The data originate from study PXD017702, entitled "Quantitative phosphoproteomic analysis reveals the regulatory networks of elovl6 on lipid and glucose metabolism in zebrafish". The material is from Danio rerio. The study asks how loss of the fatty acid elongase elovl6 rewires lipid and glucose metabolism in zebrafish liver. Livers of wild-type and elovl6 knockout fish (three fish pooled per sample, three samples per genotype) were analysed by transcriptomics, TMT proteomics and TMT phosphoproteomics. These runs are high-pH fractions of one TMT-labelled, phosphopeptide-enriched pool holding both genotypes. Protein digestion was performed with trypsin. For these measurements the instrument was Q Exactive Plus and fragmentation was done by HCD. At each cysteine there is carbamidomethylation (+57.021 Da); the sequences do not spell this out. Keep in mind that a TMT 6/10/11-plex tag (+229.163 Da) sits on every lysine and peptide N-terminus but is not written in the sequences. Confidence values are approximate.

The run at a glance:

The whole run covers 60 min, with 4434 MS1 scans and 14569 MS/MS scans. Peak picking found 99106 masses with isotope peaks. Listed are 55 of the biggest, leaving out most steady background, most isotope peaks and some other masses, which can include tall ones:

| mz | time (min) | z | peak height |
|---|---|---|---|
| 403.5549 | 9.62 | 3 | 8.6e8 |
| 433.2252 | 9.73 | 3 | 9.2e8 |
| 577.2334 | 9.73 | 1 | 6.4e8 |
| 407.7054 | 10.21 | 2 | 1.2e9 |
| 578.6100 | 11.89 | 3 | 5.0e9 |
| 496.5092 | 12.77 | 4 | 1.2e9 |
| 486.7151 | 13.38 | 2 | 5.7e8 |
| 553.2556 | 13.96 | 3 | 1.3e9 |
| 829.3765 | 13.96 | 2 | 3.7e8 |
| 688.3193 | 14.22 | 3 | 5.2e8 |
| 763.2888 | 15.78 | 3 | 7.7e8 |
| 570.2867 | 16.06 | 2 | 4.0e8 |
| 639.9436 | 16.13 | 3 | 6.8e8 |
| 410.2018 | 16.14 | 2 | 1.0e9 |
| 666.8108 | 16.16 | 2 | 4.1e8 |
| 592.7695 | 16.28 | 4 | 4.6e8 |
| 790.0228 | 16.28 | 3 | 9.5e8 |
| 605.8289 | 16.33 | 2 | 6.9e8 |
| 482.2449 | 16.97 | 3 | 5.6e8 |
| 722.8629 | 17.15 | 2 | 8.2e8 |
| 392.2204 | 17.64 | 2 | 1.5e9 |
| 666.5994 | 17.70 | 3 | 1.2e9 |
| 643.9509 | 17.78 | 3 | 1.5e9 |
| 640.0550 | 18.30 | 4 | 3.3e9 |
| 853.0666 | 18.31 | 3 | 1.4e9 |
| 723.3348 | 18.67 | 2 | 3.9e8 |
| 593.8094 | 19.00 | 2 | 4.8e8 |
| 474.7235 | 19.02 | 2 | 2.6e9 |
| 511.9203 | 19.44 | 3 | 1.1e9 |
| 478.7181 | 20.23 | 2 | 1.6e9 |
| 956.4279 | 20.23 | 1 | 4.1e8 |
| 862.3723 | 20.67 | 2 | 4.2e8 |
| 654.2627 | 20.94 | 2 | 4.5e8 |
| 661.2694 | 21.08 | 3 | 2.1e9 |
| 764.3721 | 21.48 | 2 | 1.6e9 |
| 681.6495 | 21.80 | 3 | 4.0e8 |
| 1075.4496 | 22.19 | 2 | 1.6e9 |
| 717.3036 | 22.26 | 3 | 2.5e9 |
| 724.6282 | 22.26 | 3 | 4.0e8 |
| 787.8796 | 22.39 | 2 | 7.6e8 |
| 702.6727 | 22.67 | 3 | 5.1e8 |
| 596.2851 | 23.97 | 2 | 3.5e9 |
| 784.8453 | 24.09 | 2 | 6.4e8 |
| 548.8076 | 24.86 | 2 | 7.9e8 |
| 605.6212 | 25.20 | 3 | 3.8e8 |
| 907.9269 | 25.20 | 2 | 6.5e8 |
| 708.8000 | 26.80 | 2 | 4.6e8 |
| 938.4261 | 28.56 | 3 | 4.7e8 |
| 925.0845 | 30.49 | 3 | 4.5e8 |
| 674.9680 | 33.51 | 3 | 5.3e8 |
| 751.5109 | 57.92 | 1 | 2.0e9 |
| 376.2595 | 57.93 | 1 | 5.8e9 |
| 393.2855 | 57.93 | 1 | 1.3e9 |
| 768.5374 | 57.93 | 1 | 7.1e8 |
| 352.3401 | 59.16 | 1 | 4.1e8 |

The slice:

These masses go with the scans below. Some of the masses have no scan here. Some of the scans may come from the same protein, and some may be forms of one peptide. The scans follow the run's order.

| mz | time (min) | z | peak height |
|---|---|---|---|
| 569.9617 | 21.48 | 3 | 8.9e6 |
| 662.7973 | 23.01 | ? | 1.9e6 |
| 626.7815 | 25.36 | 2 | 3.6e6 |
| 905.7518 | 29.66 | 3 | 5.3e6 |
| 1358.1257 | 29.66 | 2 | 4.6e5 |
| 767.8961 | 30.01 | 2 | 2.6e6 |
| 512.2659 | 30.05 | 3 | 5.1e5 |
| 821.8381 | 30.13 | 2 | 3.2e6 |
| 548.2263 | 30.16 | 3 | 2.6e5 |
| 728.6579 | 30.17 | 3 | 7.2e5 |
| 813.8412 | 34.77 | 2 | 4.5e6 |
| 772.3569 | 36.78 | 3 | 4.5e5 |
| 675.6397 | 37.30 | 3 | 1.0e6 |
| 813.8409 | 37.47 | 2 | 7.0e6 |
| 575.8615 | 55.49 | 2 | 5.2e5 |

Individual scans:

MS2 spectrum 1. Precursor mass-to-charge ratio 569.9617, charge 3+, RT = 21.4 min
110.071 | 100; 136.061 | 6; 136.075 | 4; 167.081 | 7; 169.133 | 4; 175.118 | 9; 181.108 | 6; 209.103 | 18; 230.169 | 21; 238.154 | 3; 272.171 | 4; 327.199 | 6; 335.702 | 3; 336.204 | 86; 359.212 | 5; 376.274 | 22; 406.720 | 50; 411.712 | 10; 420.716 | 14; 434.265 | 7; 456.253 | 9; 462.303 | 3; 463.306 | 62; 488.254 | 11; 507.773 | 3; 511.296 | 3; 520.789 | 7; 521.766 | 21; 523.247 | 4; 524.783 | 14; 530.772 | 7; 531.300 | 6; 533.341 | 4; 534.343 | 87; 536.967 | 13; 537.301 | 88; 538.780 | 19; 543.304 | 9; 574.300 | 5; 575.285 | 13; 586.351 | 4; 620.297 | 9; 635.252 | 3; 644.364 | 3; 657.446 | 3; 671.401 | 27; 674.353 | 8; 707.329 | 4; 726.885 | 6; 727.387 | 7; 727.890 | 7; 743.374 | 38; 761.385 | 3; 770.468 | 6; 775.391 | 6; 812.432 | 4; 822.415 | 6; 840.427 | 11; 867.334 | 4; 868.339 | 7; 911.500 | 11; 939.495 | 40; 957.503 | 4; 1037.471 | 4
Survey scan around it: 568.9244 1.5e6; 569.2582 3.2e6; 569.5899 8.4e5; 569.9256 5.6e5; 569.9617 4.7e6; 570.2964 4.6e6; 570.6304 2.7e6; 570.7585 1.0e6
Peak identities: y1 +K (376.274); y2 +S (463.306); y3 +A (534.343); y4 +H (671.401); y4 2+ (336.204); y5 +V (770.468); y6 2+ +P (434.265); b1 +E (359.212); b2 +E (488.254); b3 +S (575.285); b4 +V (674.353); b7 +S[Phospho]PV (1037.471); y4-H2O 2+ (327.199); b5-H3PO4 (743.374); b6-H3PO4 (840.427); b7-H3PO4 (939.495); b8-H3PO4 2+ (538.780); b9-H3PO4 2+ (574.300); precursor-H3PO4 3+ (537.301); int. HA-CO (181.108); int. HA (209.103); Imm-H (110.071); tag ion (230.169)
Leading candidate: EESVS[Phospho]PVHASK
Conf.: very high
Other possibilities: -
From: Uncharacterized protein prr36b (prr36b, A0AC58J0A9)

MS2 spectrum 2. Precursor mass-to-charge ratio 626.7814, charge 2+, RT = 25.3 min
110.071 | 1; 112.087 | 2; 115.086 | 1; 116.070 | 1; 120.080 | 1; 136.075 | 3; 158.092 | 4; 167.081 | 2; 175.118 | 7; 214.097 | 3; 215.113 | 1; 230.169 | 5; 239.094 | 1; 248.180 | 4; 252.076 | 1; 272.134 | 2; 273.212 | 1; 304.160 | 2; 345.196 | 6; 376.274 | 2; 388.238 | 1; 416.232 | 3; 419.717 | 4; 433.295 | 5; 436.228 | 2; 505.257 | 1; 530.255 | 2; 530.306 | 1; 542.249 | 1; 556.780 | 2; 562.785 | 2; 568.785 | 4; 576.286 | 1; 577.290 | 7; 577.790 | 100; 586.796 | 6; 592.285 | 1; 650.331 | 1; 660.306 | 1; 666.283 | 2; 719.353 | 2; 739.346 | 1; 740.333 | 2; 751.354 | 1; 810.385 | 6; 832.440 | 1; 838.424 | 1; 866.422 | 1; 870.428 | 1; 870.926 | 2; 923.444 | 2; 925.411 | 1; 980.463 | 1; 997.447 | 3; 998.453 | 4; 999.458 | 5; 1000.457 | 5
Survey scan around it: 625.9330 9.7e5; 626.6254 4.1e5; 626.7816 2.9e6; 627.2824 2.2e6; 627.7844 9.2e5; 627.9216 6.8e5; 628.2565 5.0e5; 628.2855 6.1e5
Peak identities: y1 +R (175.118); y4 +FGG (436.228); b1 +D (345.196); b2 +A (416.232); b4 +YA (650.331); y1-NH3 (158.092); y2-NH3 (215.113); y3-NH3 (272.134); y6-H3PO4 (576.286); y7-H3PO4 (739.346); y8-H3PO4 (810.385); b5-H3PO4 (719.353); b6-H3PO4 (866.422); b7-H3PO4 (923.444); b8-H3PO4 (980.463); a2 (388.238); precursor-H3PO4 2+ (577.790); Imm-R-NH3 (112.087); Imm-F (120.080); Imm-Y (136.075); tag ion (230.169)
Leading candidate: DAYAS[Phospho]FGGR
Conf.: very high
Other possibilities: -
From: RNA helicase (ddx3xa, A0A8M9QFI7)

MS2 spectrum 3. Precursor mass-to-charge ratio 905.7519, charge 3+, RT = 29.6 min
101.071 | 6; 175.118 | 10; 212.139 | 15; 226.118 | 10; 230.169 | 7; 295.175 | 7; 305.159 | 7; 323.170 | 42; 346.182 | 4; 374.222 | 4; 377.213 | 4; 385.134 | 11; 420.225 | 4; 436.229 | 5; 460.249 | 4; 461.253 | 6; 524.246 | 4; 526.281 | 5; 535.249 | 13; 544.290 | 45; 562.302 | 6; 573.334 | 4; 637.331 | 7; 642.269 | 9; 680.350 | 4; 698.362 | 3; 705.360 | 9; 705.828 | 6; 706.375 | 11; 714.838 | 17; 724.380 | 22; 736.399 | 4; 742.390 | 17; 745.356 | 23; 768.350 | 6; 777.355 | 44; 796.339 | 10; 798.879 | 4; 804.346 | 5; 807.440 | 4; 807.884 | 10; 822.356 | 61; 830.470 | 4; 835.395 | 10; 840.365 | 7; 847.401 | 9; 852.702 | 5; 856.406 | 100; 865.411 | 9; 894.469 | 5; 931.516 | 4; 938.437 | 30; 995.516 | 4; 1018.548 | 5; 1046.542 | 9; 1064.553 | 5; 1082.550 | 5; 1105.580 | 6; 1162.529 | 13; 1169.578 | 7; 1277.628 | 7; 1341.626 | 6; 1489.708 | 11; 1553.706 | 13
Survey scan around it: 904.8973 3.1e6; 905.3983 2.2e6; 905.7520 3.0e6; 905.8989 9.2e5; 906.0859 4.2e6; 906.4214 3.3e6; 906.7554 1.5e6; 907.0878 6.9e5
Peak identities: y1 +R (175.118); y3 +TT (377.213); y4 +M[Oxidation] (524.246); y5 +I (637.331); y6 +V (736.399); y7 +A (807.440); y8 +S (894.469); y9 +T (995.516); y10 +S (1082.550); y11 +S (1169.578); y13 +GD (1341.626); y15 +PN[Deamidated] (1553.706); y15 2+ (777.355); y18 2+ +PPQ (938.437); b2 +SG (374.222); b3 +S (461.253); b4 +T[Phospho] (642.269); b6 +PT (840.365); b9 +PPQ (1162.529); y4-CH4SO (460.249); y5-CH4SO (573.334); y8-CH4SO (830.470); y9-CH4SO (931.516); y10-CH4SO (1018.548); y11-CH4SO (1105.580); y13-CH4SO (1277.628); y15-CH4SO (1489.708); y15-CH4SO 2+ (745.356); y15-H2O 2+ (768.350); b4-H3PO4 (544.290); b6-H3PO4 (742.390); b6-H2O (822.356); b9-H3PO4 (1064.553); int. PQ (226.118); int. PPQ (323.170); int. PN[Deamidated]GD (385.134); int. PPQP (420.225); int. PPQPN[Deamidated] (535.249); Imm-Q (101.071); tag ion (230.169)
Leading candidate: SGST[Phospho]PTPPQPN[Deamidated]GDSSTSAVIM[Oxidation]TTR
Conf.: high
Other possibilities: -
From: Eukaryotic translation initiation factor 4 gamma 1-like isoform X1 (eif4g1b, A0AC58HE06)

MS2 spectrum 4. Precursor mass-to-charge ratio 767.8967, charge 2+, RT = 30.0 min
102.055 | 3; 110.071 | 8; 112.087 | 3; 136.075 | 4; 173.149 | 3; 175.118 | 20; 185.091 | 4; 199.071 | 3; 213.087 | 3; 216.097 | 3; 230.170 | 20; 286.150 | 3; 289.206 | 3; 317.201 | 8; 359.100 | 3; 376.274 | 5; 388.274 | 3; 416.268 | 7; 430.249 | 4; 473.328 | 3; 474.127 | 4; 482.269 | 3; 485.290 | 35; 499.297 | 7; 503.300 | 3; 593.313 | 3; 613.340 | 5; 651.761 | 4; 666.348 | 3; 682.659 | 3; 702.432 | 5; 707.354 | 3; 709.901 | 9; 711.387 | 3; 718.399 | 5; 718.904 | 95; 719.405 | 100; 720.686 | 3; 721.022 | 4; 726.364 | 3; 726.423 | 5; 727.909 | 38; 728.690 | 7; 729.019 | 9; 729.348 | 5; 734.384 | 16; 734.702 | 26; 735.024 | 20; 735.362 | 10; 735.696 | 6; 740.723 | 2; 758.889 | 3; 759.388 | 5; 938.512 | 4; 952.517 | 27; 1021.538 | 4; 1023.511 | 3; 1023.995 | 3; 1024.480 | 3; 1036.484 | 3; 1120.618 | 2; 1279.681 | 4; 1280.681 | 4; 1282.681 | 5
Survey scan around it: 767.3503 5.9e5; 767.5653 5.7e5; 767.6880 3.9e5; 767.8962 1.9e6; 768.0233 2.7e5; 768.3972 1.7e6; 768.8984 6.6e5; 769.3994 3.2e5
Peak identities: y1 +R (175.118); y4 +PVQ (499.297); y5 +N (613.340); y6 +L (726.423); y8 +PE (952.517); b1 +S (317.201); b2 +V (416.268); b7 (1036.484); y2-NH3 (286.150); y4-NH3 (482.269); y9-H3PO4 (1021.538); b3-H3PO4 (485.290); b5-H3PO4 (711.387); b7-H3PO4 (938.512); a1 (289.206); a2 (388.274); precursor-H3PO4 2+ (718.904); precursor-H2O 2+ (758.889); Imm-E (102.055); Imm-R-NH3 (112.087); tag ion (230.170); precursor-H3PO4 2+ M+1 (719.405); precursor-H2O 2+ M+1 (759.388)
Leading candidate: SVS[Phospho]PELNPVQR
Conf.: very high
Other possibilities: -
From: 4'-phosphopantetheine phosphatase (pank4, A0A8M2B2I2)

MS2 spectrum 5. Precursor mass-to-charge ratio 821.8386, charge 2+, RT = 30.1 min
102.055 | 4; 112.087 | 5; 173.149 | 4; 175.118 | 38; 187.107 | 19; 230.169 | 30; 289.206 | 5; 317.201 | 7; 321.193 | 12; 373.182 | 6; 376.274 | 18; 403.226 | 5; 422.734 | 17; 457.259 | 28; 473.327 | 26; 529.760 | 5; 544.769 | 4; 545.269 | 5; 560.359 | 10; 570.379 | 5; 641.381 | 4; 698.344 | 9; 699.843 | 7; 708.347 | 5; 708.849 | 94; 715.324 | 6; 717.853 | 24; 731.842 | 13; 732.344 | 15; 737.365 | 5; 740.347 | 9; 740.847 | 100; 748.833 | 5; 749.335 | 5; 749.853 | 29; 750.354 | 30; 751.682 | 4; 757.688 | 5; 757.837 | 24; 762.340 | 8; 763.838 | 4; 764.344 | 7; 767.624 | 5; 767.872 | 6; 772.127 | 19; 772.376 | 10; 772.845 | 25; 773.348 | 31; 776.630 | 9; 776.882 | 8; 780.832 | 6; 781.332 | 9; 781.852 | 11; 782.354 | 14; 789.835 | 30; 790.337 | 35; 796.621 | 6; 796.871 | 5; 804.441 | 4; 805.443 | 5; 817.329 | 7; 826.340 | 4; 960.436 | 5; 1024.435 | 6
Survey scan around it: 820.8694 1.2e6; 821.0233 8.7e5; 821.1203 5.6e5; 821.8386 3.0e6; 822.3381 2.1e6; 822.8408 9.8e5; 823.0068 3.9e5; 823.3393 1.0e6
Peak identities: y1 +R (175.118); y6 (826.340); b1 +S (317.201); b5 (817.329); y3-CH4SO (373.182); y6-CH4SO (762.340); y8-CH4SO (1024.435); b3-H3PO4 (457.259); a1 (289.206); precursor-H3PO4 2+ (772.845); precursor-CH4SO 2+ (789.835); Imm-E (102.055); Imm-R-NH3 (112.087); tag ion (230.169); precursor-H3PO4 2+ M+1 (773.348); precursor-CH4SO 2+ M+1 (790.337)
Leading candidate: SGT[Phospho]FDM[Oxidation]LEM[Oxidation]DR
Conf.: high
Other possibilities: S[Phospho]GTFDM[Oxidation]LEM[Oxidation]DR (very low)
From: 4'-phosphopantetheine phosphatase (pank4, A0A8M2B2I2)

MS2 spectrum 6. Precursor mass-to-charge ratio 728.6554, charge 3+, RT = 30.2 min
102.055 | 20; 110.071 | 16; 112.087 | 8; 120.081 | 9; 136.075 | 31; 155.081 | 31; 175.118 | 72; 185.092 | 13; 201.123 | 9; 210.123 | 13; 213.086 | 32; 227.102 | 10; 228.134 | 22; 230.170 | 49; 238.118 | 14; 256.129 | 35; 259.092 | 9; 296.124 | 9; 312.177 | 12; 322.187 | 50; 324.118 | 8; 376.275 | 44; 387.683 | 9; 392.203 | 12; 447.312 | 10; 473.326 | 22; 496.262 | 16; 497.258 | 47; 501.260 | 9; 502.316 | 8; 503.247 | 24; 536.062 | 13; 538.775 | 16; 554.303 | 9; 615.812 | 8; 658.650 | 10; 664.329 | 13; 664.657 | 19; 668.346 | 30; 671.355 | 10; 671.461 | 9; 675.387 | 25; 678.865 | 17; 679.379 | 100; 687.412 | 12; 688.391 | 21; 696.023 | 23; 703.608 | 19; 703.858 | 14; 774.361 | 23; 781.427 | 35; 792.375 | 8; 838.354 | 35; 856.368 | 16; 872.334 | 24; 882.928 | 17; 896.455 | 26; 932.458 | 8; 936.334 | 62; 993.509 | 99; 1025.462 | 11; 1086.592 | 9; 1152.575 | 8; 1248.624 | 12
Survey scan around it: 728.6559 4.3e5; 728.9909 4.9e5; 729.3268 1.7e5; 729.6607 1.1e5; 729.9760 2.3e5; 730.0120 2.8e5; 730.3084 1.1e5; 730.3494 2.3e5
Peak identities: y1 +R (175.118); y2 +H (312.177); y4 +EL (554.303); y5 +N (668.346); y6 +I (781.427); y7 +D (896.455); y8 +P (993.509); y8 2+ (497.258); y11 +PGT (1248.624); y14 2+ +YGD (792.375); b6 (936.334); y9-H2O 2+ (538.775); y11-H2O 2+ (615.812); b3-H3PO4 (503.247); b6-H3PO4 (838.354); b6-CH4SO (872.334); int. PGT-H2O (238.118); int. PGT (256.129); Imm-E (102.055); Imm-H (110.071); Imm-R-NH3 (112.087); Imm-Y (136.075); tag ion (230.170)
Leading candidate: GS[Phospho]M[Oxidation]YGDPGTPDINELHR
Conf.: high
Other possibilities: -
From: Dedicator of cytokinesis protein 11 (dock11, B0R034)

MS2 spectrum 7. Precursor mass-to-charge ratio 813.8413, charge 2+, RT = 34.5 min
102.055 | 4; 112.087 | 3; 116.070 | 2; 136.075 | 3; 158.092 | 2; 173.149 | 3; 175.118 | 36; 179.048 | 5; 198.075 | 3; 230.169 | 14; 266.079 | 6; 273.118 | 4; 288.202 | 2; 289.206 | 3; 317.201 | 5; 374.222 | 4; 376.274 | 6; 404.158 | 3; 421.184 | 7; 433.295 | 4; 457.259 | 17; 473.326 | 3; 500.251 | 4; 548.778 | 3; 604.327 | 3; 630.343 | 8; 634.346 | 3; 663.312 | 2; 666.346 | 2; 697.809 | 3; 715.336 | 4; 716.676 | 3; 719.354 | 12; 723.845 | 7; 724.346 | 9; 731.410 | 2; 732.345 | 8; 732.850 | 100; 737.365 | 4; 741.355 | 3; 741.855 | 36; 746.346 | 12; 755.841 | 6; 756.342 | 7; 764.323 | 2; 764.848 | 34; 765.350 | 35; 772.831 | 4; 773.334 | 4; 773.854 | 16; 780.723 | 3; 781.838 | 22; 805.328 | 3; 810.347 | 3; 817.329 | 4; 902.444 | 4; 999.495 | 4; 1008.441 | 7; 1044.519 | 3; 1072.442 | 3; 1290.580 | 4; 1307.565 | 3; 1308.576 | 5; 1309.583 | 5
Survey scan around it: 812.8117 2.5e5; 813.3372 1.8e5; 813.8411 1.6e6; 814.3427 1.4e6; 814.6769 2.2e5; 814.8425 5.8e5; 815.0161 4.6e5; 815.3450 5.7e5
Relative to scan 5, this peptide measures about 15.99 Da lighter. Shared peaks include that scan's b1, b5 and y1. Moved by the same mass: that scan's y6 to 810.347.
Peak identities: y1 +R (175.118); y3 +MD (421.184); y5 +LE (663.312); y6 +M[Oxidation] (810.347); y8 +FD (1072.442); b1 +S (317.201); b2 +G (374.222); b5 +T[Phospho]FD (817.329); y1-NH3 (158.092); y2-NH3 (273.118); y3-NH3 (404.158); y6-CH4SO (746.346); y8-CH4SO (1008.441); b3-H3PO4 (457.259); b4-H3PO4 (604.327); b5-H3PO4 (719.354); a1 (289.206); precursor-H3PO4 2+ (764.848); precursor-CH4SO 2+ (781.838); precursor-NH3 2+ (805.328); Imm-E (102.055); Imm-R-NH3 (112.087); tag ion (230.169); precursor-H3PO4 2+ M+1 (765.350)
Leading candidate: SGT[Phospho]FDM[Oxidation]LEMDR
Conf.: very high
Other possibilities: -
From: 4'-phosphopantetheine phosphatase (pank4, A0A8M2B2I2)

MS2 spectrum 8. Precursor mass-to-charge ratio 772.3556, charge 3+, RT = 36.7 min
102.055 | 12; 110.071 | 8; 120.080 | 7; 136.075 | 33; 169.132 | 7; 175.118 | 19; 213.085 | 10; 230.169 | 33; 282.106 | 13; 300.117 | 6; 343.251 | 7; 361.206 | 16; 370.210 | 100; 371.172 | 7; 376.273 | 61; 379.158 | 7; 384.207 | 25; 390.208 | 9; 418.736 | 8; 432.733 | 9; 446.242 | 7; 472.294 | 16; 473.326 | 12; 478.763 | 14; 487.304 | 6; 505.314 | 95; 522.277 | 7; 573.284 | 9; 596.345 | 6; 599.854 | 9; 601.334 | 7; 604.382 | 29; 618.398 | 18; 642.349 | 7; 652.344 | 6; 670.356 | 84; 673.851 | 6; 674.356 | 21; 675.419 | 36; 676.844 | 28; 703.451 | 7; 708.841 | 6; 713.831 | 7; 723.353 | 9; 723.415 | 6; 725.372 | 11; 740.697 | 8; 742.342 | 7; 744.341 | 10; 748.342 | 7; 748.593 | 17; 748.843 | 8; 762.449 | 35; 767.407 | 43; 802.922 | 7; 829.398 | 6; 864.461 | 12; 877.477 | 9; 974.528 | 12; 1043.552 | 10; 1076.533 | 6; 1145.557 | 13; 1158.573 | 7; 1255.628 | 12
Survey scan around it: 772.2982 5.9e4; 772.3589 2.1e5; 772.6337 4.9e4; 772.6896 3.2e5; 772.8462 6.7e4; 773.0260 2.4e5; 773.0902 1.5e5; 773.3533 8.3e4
Peak identities: y1 +K (376.273); y2 +E (505.314); y3 +I (618.398); y4 +G (675.419); y5 +S (762.449); y6 +D (877.477); y7 +P (974.528); b1 +L (343.251); b2 +E (472.294); b3 +E (601.334); y2-H2O (487.304); y7-H2O 2+ (478.763); y8-H3PO4 (1043.552); y8-H3PO4 2+ (522.277); y9-H3PO4 (1158.573); y10-H3PO4 (1255.628); y11-H3PO4 2+ (676.844); y12-H3PO4 2+ (725.372); b4-H3PO4 (670.356); b5-H3PO4 (767.407); b6-H3PO4 (864.461); b8-H3PO4 (1076.533); int. PD (213.085); int. PDS-H2O (282.106); int. PDS (300.117); Imm-E (102.055); tag ion (230.169)
Leading candidate: LEES[Phospho]PPPDS[Phospho]PDSGIEK
Conf.: very high
Other possibilities: -
From: HIRA-interacting protein 3 (hirip3, Q7SXB4)

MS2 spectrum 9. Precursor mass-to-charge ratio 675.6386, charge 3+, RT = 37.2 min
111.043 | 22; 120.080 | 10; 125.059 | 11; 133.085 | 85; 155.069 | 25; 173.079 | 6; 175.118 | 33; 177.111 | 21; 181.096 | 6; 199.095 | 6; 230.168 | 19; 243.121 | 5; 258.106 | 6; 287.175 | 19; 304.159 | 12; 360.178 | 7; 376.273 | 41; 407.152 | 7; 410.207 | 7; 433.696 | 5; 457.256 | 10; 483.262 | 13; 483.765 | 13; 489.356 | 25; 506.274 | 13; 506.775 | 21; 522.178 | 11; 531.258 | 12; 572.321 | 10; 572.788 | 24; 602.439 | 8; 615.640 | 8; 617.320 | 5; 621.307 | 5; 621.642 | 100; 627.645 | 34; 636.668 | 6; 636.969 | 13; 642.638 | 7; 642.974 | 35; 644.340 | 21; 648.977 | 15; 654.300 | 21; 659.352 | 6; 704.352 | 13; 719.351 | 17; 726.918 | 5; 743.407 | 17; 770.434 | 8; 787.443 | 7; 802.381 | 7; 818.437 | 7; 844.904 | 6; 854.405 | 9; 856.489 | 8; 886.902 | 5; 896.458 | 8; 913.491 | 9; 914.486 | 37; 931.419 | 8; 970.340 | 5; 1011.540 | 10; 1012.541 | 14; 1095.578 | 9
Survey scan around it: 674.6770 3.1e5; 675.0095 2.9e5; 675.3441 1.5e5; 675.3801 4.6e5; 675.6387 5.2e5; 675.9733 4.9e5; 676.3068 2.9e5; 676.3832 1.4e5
Peak identities: y1 +R (175.118); y2 +E (304.159); y4 2+ +RL (287.175); y6 2+ +MD (410.207); y6-NH3 (802.381); y7-NH3 (931.419); b3-H3PO4 (457.256); b5-H3PO4 (719.351); precursor-H3PO4 3+ (642.974); Imm-F (120.080); tag ion (230.168)
Leading candidate: S[Phospho]GTFDM[Oxidation]LEMDRLER
Conf.: moderate
Other possibilities: SGT[Phospho]FDM[Oxidation]LEMDRLER (very low)
From: 4'-phosphopantetheine phosphatase (pank4, A0A8M2B2I2)

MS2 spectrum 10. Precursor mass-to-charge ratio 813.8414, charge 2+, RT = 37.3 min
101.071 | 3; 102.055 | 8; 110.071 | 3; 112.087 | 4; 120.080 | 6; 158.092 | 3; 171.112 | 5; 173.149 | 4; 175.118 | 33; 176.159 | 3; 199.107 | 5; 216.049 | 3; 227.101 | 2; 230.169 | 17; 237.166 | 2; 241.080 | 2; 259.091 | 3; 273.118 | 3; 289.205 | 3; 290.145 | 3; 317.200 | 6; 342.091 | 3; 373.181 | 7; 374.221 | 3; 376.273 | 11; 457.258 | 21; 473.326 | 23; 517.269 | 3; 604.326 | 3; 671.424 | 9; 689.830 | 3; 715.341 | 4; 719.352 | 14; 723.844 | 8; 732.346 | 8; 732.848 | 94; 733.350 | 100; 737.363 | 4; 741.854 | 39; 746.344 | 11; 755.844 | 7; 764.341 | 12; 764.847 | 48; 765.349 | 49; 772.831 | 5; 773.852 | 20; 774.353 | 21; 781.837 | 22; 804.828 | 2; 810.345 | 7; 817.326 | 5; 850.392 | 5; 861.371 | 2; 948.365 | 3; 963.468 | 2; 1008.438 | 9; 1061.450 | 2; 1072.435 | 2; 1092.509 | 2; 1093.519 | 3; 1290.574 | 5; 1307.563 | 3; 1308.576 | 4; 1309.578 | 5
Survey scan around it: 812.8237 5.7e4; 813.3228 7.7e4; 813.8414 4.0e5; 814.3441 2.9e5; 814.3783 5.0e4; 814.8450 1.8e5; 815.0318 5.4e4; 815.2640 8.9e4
The same precursor as scan 7, but 3 min later. A modification may sit on another residue here, which would move the fragments between the two sites. Shared peaks include scan 7's b1, b2, b5, y1, y6 and y8.
Peak identities: y1 +R (175.118); y2 +D (290.145); y6 (810.345); y8 +FD (1072.435); b1 +S (317.200); b2 +G (374.221); b5 +T[Phospho]FD (817.326); b6 +M (948.365); b7 +L (1061.450); y1-NH3 (158.092); y2-NH3 (273.118); y3-CH4SO (373.181); y6-CH4SO (746.344); y7-CH4SO (861.371); y8-CH4SO (1008.438); b3-H3PO4 (457.258); b4-H3PO4 (604.326); b5-H3PO4 (719.352); b6-H3PO4 (850.392); b7-H3PO4 (963.468); b8-H3PO4 (1092.509); a1 (289.205); precursor-H3PO4 2+ (764.847); precursor-CH4SO 2+ (781.837); precursor-H2O 2+ (804.828); Imm-E (102.055); Imm-R-NH3 (112.087); Imm-F (120.080); tag ion (230.169); precursor-H3PO4 2+ M+1 (765.349)
Leading candidate: SGT[Phospho]FDMLEM[Oxidation]DR
Conf.: very high
Other possibilities: -
From: 4'-phosphopantetheine phosphatase (pank4, A0A8M2B2I2)

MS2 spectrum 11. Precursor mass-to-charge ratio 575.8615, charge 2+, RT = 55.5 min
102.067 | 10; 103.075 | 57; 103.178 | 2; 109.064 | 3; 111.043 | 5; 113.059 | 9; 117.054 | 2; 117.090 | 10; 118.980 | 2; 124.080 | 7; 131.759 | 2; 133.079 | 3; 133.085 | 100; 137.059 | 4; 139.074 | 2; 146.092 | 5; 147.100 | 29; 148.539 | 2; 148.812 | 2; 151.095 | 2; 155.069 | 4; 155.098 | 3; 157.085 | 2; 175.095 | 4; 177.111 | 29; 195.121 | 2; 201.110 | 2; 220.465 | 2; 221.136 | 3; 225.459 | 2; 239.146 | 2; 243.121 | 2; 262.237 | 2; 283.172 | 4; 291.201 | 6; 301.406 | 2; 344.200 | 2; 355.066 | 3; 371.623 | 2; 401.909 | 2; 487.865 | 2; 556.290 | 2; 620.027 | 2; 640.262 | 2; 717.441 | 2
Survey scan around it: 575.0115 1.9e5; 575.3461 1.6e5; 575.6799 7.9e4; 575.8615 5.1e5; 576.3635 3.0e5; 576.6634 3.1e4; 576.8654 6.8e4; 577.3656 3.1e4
Peak identities: no assignments
Leading candidate: none found

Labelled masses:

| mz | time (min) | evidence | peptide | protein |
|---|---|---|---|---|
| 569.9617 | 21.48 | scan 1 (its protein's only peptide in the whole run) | EESVS[Phospho]PVHASK | prr36b (rests on one peptide) |
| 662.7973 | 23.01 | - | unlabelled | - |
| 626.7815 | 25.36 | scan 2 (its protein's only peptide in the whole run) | DAYAS[Phospho]FGGR | ddx3xa (rests on one peptide) |
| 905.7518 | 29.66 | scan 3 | SGST[Phospho]PTPPQPN[Deamidated]GDSSTSAVIM[Oxidation]TTR | eif4g1b |
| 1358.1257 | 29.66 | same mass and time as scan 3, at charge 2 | SGST[Phospho]PTPPQPN[Deamidated]GDSSTSAVIM[Oxidation]TTR | eif4g1b |
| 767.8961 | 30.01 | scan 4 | SVS[Phospho]PELNPVQR | pank4 |
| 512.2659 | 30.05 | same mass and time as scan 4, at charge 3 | SVS[Phospho]PELNPVQR | pank4 |
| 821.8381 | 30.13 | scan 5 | SGT[Phospho]FDM[Oxidation]LEM[Oxidation]DR (site uncertain) | pank4 |
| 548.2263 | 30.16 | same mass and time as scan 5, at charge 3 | SGT[Phospho]FDM[Oxidation]LEM[Oxidation]DR (site uncertain) | pank4 |
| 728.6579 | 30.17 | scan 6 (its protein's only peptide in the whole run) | GS[Phospho]M[Oxidation]YGDPGTPDINELHR | dock11 (rests on one peptide) |
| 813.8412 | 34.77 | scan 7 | SGT[Phospho]FDM[Oxidation]LEMDR | pank4 |
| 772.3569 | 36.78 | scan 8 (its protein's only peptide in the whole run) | LEES[Phospho]PPPDS[Phospho]PDSGIEK | hirip3 (rests on one peptide) |
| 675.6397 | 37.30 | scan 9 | S[Phospho]GTFDM[Oxidation]LEMDRLER (site uncertain) | pank4 |
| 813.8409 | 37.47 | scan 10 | SGT[Phospho]FDMLEM[Oxidation]DR | pank4 |
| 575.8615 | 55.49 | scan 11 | unlabelled | - |

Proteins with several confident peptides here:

- Scans 4, 5, 7, 9 and 10: 3 peptides of 4'-phosphopantetheine phosphatase (pank4, A0A8M2B2I2). These scans cover residues 391-401 and 404-417 of its 778 residues.